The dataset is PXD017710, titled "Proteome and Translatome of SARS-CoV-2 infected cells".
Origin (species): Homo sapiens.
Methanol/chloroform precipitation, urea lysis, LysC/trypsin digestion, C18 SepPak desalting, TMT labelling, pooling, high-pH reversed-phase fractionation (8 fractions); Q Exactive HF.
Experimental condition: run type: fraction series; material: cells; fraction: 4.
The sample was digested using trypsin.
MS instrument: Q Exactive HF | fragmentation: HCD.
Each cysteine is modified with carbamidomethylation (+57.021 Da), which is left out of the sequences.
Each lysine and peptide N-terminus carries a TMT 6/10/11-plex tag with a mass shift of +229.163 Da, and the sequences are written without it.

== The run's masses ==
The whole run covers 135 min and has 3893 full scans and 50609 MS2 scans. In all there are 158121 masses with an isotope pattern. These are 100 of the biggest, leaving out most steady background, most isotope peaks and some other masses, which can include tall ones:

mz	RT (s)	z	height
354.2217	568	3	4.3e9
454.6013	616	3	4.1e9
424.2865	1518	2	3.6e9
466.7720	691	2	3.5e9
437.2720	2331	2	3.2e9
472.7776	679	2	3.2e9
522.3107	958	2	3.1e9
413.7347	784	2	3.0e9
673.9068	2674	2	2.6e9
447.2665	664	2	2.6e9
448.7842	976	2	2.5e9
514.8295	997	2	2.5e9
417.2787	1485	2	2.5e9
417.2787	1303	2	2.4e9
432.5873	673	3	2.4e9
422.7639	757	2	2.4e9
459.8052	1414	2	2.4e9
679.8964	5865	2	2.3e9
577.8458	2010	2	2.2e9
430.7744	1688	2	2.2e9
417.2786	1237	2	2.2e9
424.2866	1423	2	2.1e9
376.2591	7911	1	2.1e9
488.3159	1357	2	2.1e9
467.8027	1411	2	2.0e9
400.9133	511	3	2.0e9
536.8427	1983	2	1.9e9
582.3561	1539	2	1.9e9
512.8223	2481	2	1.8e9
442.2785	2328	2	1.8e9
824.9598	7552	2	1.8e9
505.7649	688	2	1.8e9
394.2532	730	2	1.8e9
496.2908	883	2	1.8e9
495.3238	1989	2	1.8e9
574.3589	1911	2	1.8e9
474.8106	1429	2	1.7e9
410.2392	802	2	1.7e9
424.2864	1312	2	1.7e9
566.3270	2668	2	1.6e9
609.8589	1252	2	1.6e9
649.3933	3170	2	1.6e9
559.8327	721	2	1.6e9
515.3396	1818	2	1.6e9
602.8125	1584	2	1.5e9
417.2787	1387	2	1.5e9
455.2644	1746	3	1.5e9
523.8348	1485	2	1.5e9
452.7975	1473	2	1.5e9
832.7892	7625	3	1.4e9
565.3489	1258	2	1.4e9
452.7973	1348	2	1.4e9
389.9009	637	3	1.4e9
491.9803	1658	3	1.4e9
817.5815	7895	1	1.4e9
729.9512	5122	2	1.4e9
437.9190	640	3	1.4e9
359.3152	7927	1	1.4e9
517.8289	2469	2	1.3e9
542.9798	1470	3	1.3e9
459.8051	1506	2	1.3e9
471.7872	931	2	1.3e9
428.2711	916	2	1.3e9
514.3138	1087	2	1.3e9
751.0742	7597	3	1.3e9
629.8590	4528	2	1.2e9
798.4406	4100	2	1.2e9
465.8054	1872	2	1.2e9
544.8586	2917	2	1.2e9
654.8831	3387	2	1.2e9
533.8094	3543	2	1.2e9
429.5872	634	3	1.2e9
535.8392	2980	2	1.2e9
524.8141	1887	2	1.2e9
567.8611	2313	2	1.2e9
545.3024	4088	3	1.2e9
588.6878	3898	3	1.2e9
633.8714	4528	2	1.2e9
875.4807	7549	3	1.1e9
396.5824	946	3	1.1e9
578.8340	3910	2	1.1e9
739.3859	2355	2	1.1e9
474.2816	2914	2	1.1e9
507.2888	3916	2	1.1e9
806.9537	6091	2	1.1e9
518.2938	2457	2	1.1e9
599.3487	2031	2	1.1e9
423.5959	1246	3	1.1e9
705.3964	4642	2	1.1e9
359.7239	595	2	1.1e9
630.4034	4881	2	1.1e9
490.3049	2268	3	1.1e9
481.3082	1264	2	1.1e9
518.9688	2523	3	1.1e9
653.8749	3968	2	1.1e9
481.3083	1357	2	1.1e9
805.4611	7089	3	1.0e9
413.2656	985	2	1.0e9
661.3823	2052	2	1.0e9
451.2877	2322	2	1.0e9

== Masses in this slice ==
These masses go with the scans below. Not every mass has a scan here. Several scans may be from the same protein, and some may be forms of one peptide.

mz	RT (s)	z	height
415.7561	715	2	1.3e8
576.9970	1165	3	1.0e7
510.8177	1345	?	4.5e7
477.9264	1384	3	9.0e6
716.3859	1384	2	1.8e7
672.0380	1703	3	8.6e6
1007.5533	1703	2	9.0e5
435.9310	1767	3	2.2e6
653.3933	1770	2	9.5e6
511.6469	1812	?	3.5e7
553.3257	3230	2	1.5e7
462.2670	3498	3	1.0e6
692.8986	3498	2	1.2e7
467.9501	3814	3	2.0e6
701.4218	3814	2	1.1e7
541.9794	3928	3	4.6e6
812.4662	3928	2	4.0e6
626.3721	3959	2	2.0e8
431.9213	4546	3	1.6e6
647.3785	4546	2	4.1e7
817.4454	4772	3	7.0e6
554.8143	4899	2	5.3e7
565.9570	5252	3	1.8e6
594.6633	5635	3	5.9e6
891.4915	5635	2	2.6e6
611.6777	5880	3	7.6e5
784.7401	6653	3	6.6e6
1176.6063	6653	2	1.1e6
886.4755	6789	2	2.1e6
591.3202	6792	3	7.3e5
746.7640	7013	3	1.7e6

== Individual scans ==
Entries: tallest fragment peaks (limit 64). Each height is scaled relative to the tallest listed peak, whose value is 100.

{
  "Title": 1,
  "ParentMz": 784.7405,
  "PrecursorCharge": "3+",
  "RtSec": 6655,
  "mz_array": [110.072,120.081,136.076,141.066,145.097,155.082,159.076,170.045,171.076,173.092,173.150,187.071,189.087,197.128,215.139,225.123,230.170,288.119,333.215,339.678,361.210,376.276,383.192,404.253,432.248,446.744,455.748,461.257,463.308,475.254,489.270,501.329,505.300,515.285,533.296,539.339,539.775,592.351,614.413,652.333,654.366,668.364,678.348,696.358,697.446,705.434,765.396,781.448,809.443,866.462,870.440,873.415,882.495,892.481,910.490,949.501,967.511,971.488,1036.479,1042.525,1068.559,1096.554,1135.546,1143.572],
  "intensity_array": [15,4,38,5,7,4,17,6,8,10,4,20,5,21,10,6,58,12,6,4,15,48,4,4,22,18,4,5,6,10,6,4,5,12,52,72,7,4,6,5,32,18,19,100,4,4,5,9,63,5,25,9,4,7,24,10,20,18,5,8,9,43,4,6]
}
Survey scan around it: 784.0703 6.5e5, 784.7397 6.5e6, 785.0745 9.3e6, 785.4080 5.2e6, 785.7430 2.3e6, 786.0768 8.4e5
Fragment ions:
  136.076 imm(Y)
  141.066 int TG-H2O
  145.097 int AT-CO
  155.082 int AT-H2O
  159.076 int TG
  171.076 int TS-H2O
  173.092 int AT
  187.071 int GE
  189.087 int TS
  197.128 int LT-H2O
  215.139 int LT
  230.170 tag ion
  288.119 int TGE
  333.215 a1
  361.210 b1
  376.276 y1
  404.253 a2
  432.248 b2
  505.300 a3
  515.285 b3-H2O
  533.296 b3
  539.339 y2
  654.366 y3
  668.364 a4
  678.348 b4-H2O
  696.358 b4
  765.396 y4-H2O
  781.448 a5
  809.443 b5
  870.440 y5
  882.495 a6
  892.481 b6-H2O
  910.490 b6
  949.501 b7-H2O
  967.511 b7
  971.488 y6
  1042.525 y7
  1068.559 a8
  1096.554 b8
  1143.572 y8
Suggested sequence: MATYLTGELTATSEDYK
Probability: 0.99

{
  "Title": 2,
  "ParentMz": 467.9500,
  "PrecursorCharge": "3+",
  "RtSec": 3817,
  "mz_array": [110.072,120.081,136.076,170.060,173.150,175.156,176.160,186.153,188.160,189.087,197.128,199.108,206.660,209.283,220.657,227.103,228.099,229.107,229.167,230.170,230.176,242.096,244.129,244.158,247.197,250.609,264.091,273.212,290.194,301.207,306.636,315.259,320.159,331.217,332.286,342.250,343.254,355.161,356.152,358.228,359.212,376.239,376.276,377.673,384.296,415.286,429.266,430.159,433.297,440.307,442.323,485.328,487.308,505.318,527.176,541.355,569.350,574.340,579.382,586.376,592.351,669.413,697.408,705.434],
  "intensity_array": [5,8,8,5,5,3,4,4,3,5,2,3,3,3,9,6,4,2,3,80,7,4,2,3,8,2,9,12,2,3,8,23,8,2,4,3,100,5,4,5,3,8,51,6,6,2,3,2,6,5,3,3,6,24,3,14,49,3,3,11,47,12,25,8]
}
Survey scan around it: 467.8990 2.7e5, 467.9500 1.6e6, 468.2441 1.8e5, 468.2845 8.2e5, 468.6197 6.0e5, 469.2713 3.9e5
Fragment ions:
  199.108 int PE-CO
  227.103 int PE
  230.170 tag ion
  244.158 y2-H2O++
  315.259 a1
  343.254 b1
  355.161 int PEQ
  376.276 y1
  440.307 b2
  487.308 y2-H2O
  505.318 y2
  541.355 a3
  569.350 b3
  574.340 y3-H2O
  592.351 y3
  669.413 a4
  697.408 b4
  705.434 y4
Suggested sequence: LPEQLSEK
Probability: 0.99

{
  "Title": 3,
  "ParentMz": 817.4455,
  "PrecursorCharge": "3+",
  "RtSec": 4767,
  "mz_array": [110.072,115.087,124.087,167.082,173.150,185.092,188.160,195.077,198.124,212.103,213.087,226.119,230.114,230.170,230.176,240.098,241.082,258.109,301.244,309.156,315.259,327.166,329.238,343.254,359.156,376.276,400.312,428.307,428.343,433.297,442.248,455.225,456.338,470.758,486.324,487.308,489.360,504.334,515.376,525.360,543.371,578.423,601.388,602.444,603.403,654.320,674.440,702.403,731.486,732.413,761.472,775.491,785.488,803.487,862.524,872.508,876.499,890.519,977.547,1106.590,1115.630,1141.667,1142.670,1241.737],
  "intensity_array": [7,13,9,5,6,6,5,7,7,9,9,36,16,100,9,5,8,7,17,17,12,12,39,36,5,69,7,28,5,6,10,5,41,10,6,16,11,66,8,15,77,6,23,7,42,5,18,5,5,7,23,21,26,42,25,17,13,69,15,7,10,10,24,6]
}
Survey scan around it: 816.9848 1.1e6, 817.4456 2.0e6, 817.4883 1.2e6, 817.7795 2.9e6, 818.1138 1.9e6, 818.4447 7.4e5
Fragment ions:
  167.082 int SP-H2O
  185.092 int SP
  198.124 int PQ-CO
  212.103 int QT-H2O
  226.119 int PQ
  230.114 int QT
  230.170 tag ion
  240.098 int QE-H2O
  258.109 int QE
  309.156 int PQT-H2O
  315.259 a1
  327.166 int PQT
  343.254 b1
  359.156 int TQE
  376.276 y1
  428.343 a2
  455.225 int PQTQ
  456.338 b2
  486.324 y2-H2O
  487.308 y2-NH3
  504.334 y2
  515.376 a3
  525.360 b3-H2O
  543.371 b3
  603.403 y3
  674.440 y4
  761.472 y5
  775.491 a5
  803.487 b5
  862.524 a6
  872.508 b6-H2O
  876.499 y6
  890.519 b6
  977.547 y7
  1106.590 y8
  1115.630 b8
Suggested sequence: LLSPYSPQTQETDSAVQK
Probability: 0.99

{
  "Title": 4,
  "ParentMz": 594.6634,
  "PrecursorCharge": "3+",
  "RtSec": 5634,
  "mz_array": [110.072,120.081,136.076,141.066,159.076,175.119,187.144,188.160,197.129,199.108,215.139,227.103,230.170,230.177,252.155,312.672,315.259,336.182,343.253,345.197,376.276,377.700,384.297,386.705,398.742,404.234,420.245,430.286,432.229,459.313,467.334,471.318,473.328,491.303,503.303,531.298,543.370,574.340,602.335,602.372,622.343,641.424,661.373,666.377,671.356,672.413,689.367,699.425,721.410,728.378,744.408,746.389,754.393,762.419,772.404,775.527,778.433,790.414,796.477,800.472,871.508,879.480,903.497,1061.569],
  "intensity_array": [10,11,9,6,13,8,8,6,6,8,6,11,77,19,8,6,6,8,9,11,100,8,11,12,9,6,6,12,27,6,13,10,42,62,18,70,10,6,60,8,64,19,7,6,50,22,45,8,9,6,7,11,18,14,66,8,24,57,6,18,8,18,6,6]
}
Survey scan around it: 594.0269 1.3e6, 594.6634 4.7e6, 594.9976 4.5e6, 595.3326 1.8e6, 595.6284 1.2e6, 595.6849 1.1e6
Fragment ions:
  141.066 int AS-H2O
  159.076 int AS
  187.144 int TI-CO
  197.129 int TI-H2O
  215.139 int TI
  230.170 tag ion
  345.197 b1
  376.276 y1
  404.234 a2
  432.229 b2
  491.303 y2
  503.303 a3
  531.298 b3
  574.340 a4
  602.335 b4
  622.343 y3
  661.373 a5
  671.356 b5-H2O
  689.367 b5
  721.410 y4
  762.419 a6
  772.404 b6-H2O
  778.433 y5
  790.414 b6
  879.480 y6
  903.497 b7
  1061.569 b9
Suggested sequence: DSVASTITGVMDK
Probability: 0.99
Probably co-isolated: LSLEQALPPEPK (3+, m/z 594.03): b2 430.286, y2 473.328, b3 543.370, y3 602.372, b4 672.413, y4 699.425, y5 796.477, b5 800.472, b6 871.508

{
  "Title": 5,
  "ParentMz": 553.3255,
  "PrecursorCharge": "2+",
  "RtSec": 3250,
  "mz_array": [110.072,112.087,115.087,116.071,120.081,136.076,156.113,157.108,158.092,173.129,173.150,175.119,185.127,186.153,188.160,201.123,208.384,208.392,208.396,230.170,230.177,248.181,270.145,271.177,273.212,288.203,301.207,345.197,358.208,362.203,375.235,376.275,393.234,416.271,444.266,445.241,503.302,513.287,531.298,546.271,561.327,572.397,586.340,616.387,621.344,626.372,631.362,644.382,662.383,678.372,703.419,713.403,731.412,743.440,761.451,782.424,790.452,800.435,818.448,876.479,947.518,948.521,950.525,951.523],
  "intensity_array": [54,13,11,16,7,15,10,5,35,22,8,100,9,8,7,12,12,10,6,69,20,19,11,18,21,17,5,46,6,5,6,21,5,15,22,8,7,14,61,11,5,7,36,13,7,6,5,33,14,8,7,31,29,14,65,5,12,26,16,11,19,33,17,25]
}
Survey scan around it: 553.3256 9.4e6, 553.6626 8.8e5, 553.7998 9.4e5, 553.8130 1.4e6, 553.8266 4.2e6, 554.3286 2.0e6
Fragment ions:
  112.087 imm(R-NH3)
  157.108 y1-H2O
  158.092 y1-NH3
  173.129 int SL-CO
  175.119 y1
  201.123 int SL
  230.170 tag ion
  271.177 y2-NH3
  288.203 y2
  345.197 b1
  358.208 y3-NH3
  375.235 y3
  416.271 a2
  444.266 b2
  445.241 y4-NH3
  503.302 a3
  513.287 b3-H2O
  531.298 b3
  616.387 a4
  626.372 b4-H2O
  644.382 b4
  662.383 y6
  703.419 a5
  713.403 b5-H2O
  731.412 b5
  743.440 y7-H2O
  761.451 y7
  790.452 a6
  800.435 b6-H2O
  818.448 b6
Suggested sequence: DVSLSSLR
Probability: 0.99

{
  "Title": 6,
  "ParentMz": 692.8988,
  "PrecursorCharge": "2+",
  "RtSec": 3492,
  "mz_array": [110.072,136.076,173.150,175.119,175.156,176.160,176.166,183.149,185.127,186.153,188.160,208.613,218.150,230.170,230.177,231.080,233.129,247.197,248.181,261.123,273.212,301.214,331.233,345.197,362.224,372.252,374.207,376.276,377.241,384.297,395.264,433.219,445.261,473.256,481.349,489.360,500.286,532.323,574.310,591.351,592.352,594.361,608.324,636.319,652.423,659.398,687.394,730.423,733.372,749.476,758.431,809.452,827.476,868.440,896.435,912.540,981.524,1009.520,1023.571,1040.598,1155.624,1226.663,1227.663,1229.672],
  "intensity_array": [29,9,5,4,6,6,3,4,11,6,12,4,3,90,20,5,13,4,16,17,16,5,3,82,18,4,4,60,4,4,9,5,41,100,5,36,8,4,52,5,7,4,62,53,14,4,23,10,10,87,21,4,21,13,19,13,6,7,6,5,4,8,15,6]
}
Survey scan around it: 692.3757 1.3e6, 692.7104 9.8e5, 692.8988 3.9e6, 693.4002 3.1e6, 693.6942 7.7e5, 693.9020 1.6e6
Fragment ions:
  136.076 imm(Y)
  230.170 tag ion
  233.129 int YP-CO
  261.123 int YP
  345.197 b1
  374.207 int PYL
  376.276 y1
  445.261 a2
  473.256 b2
  489.360 y2
  608.324 a3
  636.319 b3
  652.423 y3
  733.372 b4
  749.476 y4
  868.440 a5
  896.435 b5
  912.540 y5
  981.524 a6
  1009.520 b6
  1023.571 y6-NH3
  1040.598 y6
Suggested sequence: DQYPYLK
Probability: 0.99

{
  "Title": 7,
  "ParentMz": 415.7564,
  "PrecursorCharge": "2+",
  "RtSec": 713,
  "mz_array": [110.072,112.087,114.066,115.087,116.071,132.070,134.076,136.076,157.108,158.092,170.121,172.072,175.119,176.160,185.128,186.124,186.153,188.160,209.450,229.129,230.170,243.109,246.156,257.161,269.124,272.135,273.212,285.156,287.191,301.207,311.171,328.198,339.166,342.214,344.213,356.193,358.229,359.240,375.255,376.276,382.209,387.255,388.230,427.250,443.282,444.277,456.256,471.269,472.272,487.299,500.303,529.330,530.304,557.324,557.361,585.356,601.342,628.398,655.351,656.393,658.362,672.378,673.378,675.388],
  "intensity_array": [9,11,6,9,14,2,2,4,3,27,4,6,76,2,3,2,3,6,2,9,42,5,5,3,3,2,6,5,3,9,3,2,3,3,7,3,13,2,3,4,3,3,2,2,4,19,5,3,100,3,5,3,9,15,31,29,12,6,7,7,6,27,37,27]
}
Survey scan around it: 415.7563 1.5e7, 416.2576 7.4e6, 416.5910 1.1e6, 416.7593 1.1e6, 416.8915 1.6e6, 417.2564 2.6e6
Fragment ions:
  112.087 imm(R-NH3)
  157.108 y1-H2O
  158.092 y1-NH3
  175.119 y1
  229.129 y2-NH3
  230.170 tag ion
  246.156 y2
  287.191 b1
  342.214 y3-NH3
  344.213 b2
  359.240 y3
  444.277 a4
  472.272 b4
  487.299 y5
  557.361 a5
  585.356 b5
  628.398 a6
  656.393 b6
Suggested sequence: GGGALAR
Probability: 0.90

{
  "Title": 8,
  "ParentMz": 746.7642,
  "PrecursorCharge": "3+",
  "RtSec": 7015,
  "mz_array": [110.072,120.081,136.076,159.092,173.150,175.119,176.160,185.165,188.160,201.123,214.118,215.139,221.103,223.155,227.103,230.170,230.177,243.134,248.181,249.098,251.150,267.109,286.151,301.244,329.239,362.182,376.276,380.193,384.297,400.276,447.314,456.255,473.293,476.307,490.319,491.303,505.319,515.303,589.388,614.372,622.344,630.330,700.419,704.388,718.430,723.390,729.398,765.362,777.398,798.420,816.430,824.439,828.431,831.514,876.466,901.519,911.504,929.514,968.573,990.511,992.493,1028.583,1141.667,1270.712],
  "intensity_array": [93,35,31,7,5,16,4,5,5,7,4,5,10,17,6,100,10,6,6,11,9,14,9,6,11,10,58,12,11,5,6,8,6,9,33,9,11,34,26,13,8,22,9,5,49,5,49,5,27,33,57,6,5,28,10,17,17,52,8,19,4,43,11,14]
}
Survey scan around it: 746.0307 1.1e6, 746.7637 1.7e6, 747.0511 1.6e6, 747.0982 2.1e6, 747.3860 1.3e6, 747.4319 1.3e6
Fragment ions:
  110.072 imm(H)
  201.123 int SL
  214.118 int VN
  215.139 int IE-CO
  223.155 int HI-CO
  230.170 tag ion
  243.134 int IE
  249.098 int EH-H2O
  251.150 int HI
  267.109 int EH
  362.182 int IEH-H2O
  376.276 y1
  380.193 int IEH
  400.276 b2
  473.293 y2-NH3
  490.319 y2
  515.303 b3
  589.388 y3
  614.372 b4
  700.419 y4-H2O
  704.388 b11++
  718.430 y4
  729.398 b5
  798.420 b6-H2O
  816.430 b6
  831.514 y5
  901.519 a7
  911.504 b7-H2O
  929.514 b7
  968.573 y6
  1028.583 b8
  1141.667 b9
  1270.712 b10
Suggested sequence: GLDVDSLVIEHIQ[Deamidated]VNK
Probability: 0.99

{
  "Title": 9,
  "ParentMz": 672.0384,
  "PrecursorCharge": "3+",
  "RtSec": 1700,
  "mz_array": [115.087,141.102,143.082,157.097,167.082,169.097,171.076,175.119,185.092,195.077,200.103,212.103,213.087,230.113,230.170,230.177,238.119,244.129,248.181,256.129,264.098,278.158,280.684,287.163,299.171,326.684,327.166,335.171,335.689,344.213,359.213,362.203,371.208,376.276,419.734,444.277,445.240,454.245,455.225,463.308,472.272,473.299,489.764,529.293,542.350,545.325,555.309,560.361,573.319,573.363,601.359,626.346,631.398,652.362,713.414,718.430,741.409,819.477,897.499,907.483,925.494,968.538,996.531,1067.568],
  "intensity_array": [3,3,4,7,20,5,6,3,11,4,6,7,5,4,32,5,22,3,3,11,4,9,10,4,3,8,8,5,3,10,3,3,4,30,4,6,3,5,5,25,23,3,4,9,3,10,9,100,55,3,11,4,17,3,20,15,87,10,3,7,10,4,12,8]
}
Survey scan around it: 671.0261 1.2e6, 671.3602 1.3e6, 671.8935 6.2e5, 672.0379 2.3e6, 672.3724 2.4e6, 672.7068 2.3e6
Fragment ions:
  115.087 int AA-CO
  141.102 int PA-CO
  143.082 int AA
  157.097 int PS-CO
  167.082 int PS-H2O
  169.097 int PA
  185.092 int PS
  200.103 int AQ
  212.103 int QT-H2O
  230.113 int QT
  230.170 tag ion
  238.119 int APS-H2O
  256.129 int APS
  280.684 y3++
  327.166 int QTP
  344.213 b1
  376.276 y1
  444.277 a2
  455.225 int PSAAQ
  463.308 y2
  472.272 b2
  542.350 y3-H2O
  545.325 a3
  555.309 b3-H2O
  560.361 y3
  573.319 b3
  631.398 y4
  652.362 b4-H2O
  713.414 a5
  718.430 y5
  741.409 b5
  819.477 y6
  897.499 a7
  907.483 b7-H2O
  925.494 b7
  968.538 a8
  996.531 b8
  1067.568 b9
Suggested sequence: NQTPAPSAAQTSAPSK
Probability: 0.99

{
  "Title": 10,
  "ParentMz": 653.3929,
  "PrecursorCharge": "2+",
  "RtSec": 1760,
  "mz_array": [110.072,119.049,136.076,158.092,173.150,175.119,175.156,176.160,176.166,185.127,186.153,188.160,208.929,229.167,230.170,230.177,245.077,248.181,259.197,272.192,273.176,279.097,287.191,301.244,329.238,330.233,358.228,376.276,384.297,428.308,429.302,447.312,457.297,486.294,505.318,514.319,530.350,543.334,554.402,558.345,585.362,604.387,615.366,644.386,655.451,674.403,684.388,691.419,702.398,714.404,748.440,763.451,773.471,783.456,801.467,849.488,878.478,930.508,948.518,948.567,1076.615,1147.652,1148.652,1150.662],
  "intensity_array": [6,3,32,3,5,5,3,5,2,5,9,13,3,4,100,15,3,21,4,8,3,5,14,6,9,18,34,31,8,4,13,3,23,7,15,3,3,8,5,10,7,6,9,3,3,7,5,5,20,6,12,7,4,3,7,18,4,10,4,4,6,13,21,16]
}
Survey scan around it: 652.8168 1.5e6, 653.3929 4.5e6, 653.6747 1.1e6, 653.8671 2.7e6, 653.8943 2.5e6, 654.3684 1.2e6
Fragment ions:
  230.170 tag ion
  259.197 a1
  287.191 b1
  330.233 a2
  358.228 b2
  376.276 y1
  429.302 a3
  457.297 b3
  505.318 y2
  530.350 a4
  558.345 b4
  604.387 y3
  615.366 b5
  644.386 p-H2O++
  674.403 a6
  684.388 b6-H2O
  691.419 y4
  702.398 b6
  748.440 y5
  773.471 a7
  783.456 b7-H2O
  801.467 b7
  849.488 y6
  930.508 b8
Suggested sequence: GAVTGSVEK
Probability: 0.99

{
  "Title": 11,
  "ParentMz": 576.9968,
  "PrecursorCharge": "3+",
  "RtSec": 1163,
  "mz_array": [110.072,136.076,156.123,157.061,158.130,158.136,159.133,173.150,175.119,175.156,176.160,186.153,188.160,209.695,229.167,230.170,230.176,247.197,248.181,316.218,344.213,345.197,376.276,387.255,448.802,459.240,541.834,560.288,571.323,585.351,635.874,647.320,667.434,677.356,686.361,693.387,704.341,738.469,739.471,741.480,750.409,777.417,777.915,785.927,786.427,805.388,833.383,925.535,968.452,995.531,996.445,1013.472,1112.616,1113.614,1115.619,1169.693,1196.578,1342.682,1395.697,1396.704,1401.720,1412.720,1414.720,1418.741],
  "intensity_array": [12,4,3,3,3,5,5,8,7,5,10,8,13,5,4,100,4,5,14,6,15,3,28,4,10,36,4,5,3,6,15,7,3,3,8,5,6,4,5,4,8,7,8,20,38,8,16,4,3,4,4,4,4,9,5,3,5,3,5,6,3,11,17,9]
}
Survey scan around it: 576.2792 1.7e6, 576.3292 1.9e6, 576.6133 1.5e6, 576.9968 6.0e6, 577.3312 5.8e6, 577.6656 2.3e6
Fragment ions:
  136.076 imm(Y)
  230.170 tag ion
  316.218 a1
  344.213 b1
  376.276 y1
  448.802 y3++
  459.240 b2
  541.834 y5++
  560.288 b3
  571.323 p-NH3+++
  585.351 y6++
  635.874 y7++
  647.320 b4
  677.356 b8++
  693.387 y8++
  704.341 b5
  805.388 a6
  833.383 b6
  968.452 a7
  996.445 b7
  1169.693 y6
Suggested sequence: NDTSGEYKK
Probability: 0.99

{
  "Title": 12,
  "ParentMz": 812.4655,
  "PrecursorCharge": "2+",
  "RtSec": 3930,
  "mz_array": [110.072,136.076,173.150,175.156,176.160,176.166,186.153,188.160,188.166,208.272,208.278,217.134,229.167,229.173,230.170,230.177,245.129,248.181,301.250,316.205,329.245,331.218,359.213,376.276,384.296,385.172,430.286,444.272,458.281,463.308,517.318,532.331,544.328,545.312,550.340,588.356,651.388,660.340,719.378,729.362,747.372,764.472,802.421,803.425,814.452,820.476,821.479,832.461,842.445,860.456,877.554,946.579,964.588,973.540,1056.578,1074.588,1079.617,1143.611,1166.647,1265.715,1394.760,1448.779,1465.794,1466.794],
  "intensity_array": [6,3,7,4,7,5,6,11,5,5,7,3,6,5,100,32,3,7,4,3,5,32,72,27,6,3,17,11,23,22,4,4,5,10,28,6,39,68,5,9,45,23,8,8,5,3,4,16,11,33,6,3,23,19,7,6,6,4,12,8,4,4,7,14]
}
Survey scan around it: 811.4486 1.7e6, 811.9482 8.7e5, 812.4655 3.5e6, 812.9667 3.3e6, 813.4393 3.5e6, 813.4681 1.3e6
Fragment ions:
  230.170 tag ion
  331.218 a1
  359.213 b1
  376.276 y1
  430.286 a2
  458.281 b2
  463.308 y2
  517.318 a3
  532.331 y3-H2O
  545.312 b3
  550.340 y3
  651.388 y4
  660.340 b4
  719.378 a5
  729.362 b5-H2O
  747.372 b5
  764.472 y5
  832.461 a6
  842.445 b6-H2O
  860.456 b6
  877.554 y6
  946.579 y7-H2O
  964.588 y7
  973.540 b7
  1056.578 b8-H2O
  1074.588 b8
  1079.617 y8
  1143.611 b9-H2O
  1166.647 y9
  1265.715 y10
Suggested sequence: EVSDSLLTSSK
Probability: 0.99

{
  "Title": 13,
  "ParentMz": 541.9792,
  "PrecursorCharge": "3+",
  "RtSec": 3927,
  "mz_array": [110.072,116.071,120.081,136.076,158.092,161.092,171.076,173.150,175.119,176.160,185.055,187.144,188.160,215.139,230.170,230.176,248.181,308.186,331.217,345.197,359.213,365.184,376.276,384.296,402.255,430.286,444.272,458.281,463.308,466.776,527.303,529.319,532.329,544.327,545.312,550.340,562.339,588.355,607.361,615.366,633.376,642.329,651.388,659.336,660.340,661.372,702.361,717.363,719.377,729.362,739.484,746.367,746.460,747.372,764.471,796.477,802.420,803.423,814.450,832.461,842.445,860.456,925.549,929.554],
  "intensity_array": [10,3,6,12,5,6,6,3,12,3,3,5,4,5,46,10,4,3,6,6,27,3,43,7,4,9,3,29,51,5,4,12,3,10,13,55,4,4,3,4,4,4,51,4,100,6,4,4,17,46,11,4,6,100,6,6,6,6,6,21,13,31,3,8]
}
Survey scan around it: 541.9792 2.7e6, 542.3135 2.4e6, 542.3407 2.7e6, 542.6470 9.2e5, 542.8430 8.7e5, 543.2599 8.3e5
Same neutral mass as scan 12, in a different charge state and at about the same time. The peaks in common include that scan's b4, b5, b6, y1, y2, y3, y4 and y5.
Fragment ions:
  187.144 int LT-CO
  215.139 int LT
  230.170 tag ion
  331.217 a1
  359.213 b1
  376.276 y1
  430.286 a2
  458.281 b2
  463.308 y2
  527.303 b3-H2O
  532.329 y3-H2O
  545.312 b3
  550.340 y3
  633.376 y4-H2O
  642.329 b4-H2O
  651.388 y4
  660.340 b4
  719.377 a5
  729.362 b5-H2O
  746.460 y5-H2O
  747.372 b5
  764.471 y5
  832.461 a6
  842.445 b6-H2O
  860.456 b6
Suggested sequence: EVSDSLLTSSK
Probability: 0.99

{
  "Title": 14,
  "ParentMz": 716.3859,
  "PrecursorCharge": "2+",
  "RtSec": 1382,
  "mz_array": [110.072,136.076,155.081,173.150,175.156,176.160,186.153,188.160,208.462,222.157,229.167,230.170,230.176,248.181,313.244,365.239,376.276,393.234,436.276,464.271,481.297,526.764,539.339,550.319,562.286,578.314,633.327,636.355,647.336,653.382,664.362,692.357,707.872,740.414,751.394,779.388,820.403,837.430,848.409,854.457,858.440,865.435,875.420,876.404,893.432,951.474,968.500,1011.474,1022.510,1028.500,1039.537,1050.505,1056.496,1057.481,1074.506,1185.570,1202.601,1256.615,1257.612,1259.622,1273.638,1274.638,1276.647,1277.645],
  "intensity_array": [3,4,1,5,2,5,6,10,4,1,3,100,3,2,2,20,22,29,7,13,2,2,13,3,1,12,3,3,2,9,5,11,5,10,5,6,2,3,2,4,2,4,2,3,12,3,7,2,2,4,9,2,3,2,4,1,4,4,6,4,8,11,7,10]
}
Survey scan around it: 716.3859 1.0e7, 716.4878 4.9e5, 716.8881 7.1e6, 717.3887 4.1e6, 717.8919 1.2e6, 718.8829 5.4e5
Fragment ions:
  136.076 imm(Y)
  230.170 tag ion
  365.239 a1
  376.276 y1
  393.234 b1
  436.276 a2
  464.271 b2
  539.339 y2
  550.319 a3
  578.314 b3
  636.355 y3-NH3
  653.382 y3
  664.362 a4
  692.357 b4
  707.872 p-NH3++
  740.414 y4
  751.394 a5
  779.388 b5
  837.430 y5-NH3
  854.457 y5
  865.435 a6
  875.420 b6-H2O
  876.404 b6-NH3
  893.432 b6
  951.474 y6-NH3
  968.500 y6
  1022.510 y7-NH3
  1028.500 a7
  1039.537 y7
  1056.496 b7
Suggested sequence: YANNSNYK
Probability: 0.99

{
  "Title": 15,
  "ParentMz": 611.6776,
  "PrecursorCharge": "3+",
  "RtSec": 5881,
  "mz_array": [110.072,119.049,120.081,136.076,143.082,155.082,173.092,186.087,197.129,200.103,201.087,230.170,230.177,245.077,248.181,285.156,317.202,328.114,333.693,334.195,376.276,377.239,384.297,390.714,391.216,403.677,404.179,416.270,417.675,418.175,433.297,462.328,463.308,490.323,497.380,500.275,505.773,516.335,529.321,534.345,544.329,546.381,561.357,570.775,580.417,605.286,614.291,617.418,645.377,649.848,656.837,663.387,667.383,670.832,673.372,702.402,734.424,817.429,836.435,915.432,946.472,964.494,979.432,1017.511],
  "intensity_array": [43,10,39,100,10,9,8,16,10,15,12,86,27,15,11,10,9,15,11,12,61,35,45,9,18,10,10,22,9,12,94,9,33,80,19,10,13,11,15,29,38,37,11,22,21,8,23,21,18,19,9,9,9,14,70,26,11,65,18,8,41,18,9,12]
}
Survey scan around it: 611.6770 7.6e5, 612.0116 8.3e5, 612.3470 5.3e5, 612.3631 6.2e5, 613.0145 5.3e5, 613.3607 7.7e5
Fragment ions:
  120.081 imm(F)
  230.170 tag ion
  328.114 int PDD
  376.276 y1
  377.239 b1
  416.270 y2-NH3
  433.297 y2
  462.328 a2
  490.323 b2
  546.381 y3
  617.418 y4
  702.402 b4
  817.429 b5
  946.472 b6
  1017.511 b7
Suggested sequence: FLPDDEAAQALGK
Probability: 0.99

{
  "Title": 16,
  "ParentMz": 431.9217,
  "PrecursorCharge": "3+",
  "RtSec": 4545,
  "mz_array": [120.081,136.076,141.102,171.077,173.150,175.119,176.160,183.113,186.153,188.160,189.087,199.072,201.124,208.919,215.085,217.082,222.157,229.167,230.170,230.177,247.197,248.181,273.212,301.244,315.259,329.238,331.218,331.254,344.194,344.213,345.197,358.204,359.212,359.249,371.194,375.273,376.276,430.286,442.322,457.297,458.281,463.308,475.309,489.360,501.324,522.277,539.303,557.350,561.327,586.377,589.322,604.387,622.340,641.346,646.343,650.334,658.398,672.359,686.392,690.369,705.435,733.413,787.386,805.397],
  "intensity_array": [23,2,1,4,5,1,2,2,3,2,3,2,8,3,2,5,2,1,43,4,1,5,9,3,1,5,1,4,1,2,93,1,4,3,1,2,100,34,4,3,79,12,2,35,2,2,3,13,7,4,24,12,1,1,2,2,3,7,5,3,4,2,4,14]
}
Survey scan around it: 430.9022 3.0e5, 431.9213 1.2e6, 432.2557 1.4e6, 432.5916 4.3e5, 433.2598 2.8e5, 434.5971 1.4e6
Fragment ions:
  189.087 int TD-CO
  199.072 int TD-H2O
  217.082 int TD
  230.170 tag ion
  344.213 y4-H2O++
  345.197 b1
  359.249 y1-NH3
  376.276 y1
  430.286 a2
  458.281 b2
  489.360 y2
  561.327 a3
  586.377 y3-H2O
  589.322 b3
  604.387 y3
  672.359 b4-H2O
  690.369 b4
  705.435 y4
  787.386 b5-H2O
  805.397 b5
Suggested sequence: DLMTDLK
Probability: 0.99

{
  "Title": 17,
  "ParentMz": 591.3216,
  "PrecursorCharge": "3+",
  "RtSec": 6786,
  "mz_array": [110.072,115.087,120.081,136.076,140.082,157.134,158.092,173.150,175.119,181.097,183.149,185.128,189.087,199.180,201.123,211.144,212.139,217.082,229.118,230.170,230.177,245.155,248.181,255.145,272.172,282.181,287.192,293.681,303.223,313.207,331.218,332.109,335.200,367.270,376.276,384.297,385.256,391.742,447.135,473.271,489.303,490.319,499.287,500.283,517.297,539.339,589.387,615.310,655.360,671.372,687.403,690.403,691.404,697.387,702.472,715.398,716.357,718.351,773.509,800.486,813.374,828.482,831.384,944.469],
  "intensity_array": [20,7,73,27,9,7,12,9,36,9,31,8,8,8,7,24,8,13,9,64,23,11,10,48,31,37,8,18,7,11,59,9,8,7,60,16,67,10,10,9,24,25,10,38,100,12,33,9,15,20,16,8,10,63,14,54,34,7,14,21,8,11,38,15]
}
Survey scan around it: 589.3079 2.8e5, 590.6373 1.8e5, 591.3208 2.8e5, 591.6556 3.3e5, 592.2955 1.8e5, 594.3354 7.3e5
Fragment ions:
  158.092 y1-NH3
  175.119 y1
  183.149 int LP-CO
  189.087 int DT-CO
  201.123 int ID-CO
  211.144 int LP
  217.082 int DT
  229.118 int ID
  230.170 tag ion
  255.145 y2-NH3
  272.172 y2
  303.223 a1
  331.218 b1
  332.109 int DTD
  385.256 y3
  447.135 int DTDD
  489.303 a2
  499.287 b2-H2O
  500.283 y4
  517.297 b2
  615.310 y5
  687.403 a4
  697.387 b4-H2O
  715.398 b4
  716.357 y6
  800.486 a5
  813.374 y7-H2O
  828.482 b5
  831.384 y7
  944.469 y8
Suggested sequence: TWPTIIDTDDLPR
Probability: 0.99

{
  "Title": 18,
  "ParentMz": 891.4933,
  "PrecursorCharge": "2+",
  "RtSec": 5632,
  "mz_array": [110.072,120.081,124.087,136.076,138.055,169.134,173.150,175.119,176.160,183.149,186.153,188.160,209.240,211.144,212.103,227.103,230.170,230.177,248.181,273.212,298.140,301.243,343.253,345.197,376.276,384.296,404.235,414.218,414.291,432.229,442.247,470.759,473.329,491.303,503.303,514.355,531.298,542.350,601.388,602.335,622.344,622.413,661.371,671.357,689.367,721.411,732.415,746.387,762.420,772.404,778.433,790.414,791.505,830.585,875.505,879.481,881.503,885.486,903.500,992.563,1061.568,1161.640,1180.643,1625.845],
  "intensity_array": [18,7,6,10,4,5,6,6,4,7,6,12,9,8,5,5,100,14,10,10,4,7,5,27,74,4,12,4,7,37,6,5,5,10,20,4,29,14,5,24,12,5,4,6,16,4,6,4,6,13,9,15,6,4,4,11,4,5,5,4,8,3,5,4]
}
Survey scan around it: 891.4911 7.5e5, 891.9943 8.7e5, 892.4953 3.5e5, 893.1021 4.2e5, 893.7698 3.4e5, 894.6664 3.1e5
Same neutral mass as scan 4, at another charge and at about the same time. The peaks in common include that scan's b7, b9, y1, y2, y3, y4, y5 and y6.
Fragment ions:
  230.170 tag ion
  345.197 b1
  376.276 y1
  404.235 a2
  414.218 b2-H2O
  432.229 b2
  491.303 y2
  503.303 a3
  531.298 b3
  602.335 b4
  622.344 y3
  661.371 a5
  671.357 b5-H2O
  689.367 b5
  721.411 y4
  762.420 a6
  772.404 b6-H2O
  778.433 y5
  790.414 b6
  875.505 a7
  879.481 y6
  885.486 b7-H2O
  903.500 b7
  992.563 y7
  1061.568 b9
  1180.643 y9
Suggested sequence: DSVASTITGVMDK
Probability: 0.99

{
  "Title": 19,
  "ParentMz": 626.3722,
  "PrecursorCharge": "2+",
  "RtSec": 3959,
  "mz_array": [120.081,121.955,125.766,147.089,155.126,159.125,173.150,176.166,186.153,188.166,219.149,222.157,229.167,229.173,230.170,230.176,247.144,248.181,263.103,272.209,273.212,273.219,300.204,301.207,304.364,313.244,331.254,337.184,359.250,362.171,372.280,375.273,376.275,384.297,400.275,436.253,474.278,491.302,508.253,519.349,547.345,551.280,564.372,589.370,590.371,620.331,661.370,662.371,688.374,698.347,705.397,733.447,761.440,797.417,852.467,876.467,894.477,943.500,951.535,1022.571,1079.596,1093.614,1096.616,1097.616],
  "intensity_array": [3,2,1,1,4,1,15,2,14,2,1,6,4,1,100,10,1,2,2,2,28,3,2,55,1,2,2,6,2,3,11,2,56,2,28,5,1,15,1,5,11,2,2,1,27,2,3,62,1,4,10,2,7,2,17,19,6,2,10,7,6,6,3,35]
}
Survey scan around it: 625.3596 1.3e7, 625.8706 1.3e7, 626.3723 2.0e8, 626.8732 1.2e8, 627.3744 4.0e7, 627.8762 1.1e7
Fragment ions:
  120.081 imm(F)
  219.149 int VF-CO
  230.170 tag ion
  247.144 int VF
  263.103 int FD
  273.212 a1
  301.207 b1
  359.250 y1-NH3
  362.171 int VFD
  372.280 a2
  376.275 y1
  400.275 b2
  474.278 y2-NH3
  491.302 y2
  519.349 a3
  547.345 b3
  590.371 y3
  662.371 b4
  688.374 y4-NH3
  705.397 y4
  733.447 a5
  761.440 b5
  852.467 y5
  876.467 b6
  951.535 y6
Suggested sequence: AVFDVDK
Probability: 0.99

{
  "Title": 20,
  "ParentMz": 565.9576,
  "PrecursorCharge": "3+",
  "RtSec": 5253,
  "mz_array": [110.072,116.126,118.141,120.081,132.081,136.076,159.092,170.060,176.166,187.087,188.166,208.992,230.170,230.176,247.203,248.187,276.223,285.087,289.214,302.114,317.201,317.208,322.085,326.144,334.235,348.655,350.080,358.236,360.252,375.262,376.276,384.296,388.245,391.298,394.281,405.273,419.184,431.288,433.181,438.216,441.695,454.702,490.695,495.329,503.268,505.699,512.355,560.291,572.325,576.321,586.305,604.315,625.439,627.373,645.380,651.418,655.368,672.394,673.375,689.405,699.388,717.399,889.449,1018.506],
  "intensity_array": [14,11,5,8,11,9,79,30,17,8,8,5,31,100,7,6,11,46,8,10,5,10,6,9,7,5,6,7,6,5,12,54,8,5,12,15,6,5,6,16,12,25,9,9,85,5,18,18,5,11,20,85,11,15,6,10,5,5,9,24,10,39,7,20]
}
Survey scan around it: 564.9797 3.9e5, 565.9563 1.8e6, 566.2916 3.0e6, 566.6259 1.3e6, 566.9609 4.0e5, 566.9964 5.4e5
Fragment ions: no ion series assigned
Suggested sequence: unidentified

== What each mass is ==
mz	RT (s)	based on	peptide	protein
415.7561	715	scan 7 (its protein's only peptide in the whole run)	GGGALAR	LTBP3 (or a close relative) (rests on one peptide)
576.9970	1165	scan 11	NDTSGEYKK	ANXA6
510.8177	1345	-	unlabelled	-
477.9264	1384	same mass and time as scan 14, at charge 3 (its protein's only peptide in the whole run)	YANNSNYK	MAGOHB (or a close relative) (rests on one peptide)
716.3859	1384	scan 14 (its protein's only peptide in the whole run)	YANNSNYK	MAGOHB (or a close relative) (rests on one peptide)
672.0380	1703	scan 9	NQTPAPSAAQTSAPSK	DIP2B
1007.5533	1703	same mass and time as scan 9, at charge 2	NQTPAPSAAQTSAPSK	DIP2B
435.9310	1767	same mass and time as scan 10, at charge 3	GAVTGSVEK	PLIN2
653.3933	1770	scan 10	GAVTGSVEK	PLIN2
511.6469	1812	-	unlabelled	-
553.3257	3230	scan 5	DVSLSSLR	DIP2B (or a close relative)
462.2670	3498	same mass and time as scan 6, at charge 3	DQYPYLK	PLIN2
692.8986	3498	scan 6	DQYPYLK	PLIN2
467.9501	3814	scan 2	LPEQLSEK	ARFGEF2
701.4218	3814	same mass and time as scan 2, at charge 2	LPEQLSEK	ARFGEF2
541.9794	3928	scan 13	EVSDSLLTSSK	PLIN2
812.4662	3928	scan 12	EVSDSLLTSSK	PLIN2
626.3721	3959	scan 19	AVFDVDK	OXCT1
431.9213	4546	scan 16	DLMTDLK	ANXA6
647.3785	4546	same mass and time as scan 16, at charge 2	DLMTDLK	ANXA6
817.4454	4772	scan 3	LLSPYSPQTQETDSAVQK	DIP2B
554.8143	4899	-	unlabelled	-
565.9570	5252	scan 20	unlabelled	-
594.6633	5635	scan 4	DSVASTITGVMDK	PLIN2
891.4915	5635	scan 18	DSVASTITGVMDK	PLIN2
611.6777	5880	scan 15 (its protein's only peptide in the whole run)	FLPDDEAAQALGK	CUL7 (or a close relative) (rests on one peptide)
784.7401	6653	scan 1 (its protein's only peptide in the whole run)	MATYLTGELTATSEDYK	BLOC1S2 (rests on one peptide)
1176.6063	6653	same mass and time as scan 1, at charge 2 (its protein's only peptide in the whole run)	MATYLTGELTATSEDYK	BLOC1S2 (rests on one peptide)
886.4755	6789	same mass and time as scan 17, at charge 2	TWPTIIDTDDLPR	DIP2B
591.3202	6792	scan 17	TWPTIIDTDDLPR	DIP2B
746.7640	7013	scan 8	GLDVDSLVIEHIQ[Deamidated]VNK	RPL17

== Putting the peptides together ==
- Scans 3, 5, 9 and 17: 4 peptides of Disco-interacting protein 2 homolog B (DIP2B, Q9P265). These scans cover residues 48-65, 69-84, 627-634 and 1126-1138 of its 1576 residues. 1 of the peptides could also come from a close relative.
- Scans 4, 6, 10, 12, 13 and 18: 4 peptides of Perilipin-2 (PLIN2, Q99541). These scans cover residues 38-44, 128-140, 143-151 and 365-375 of its 437 residues.
- Scans 11 and 16: 2 peptides of Annexin A6 (ANXA6, P08133). These scans cover residues 307-315 and 412-418 of its 673 residues.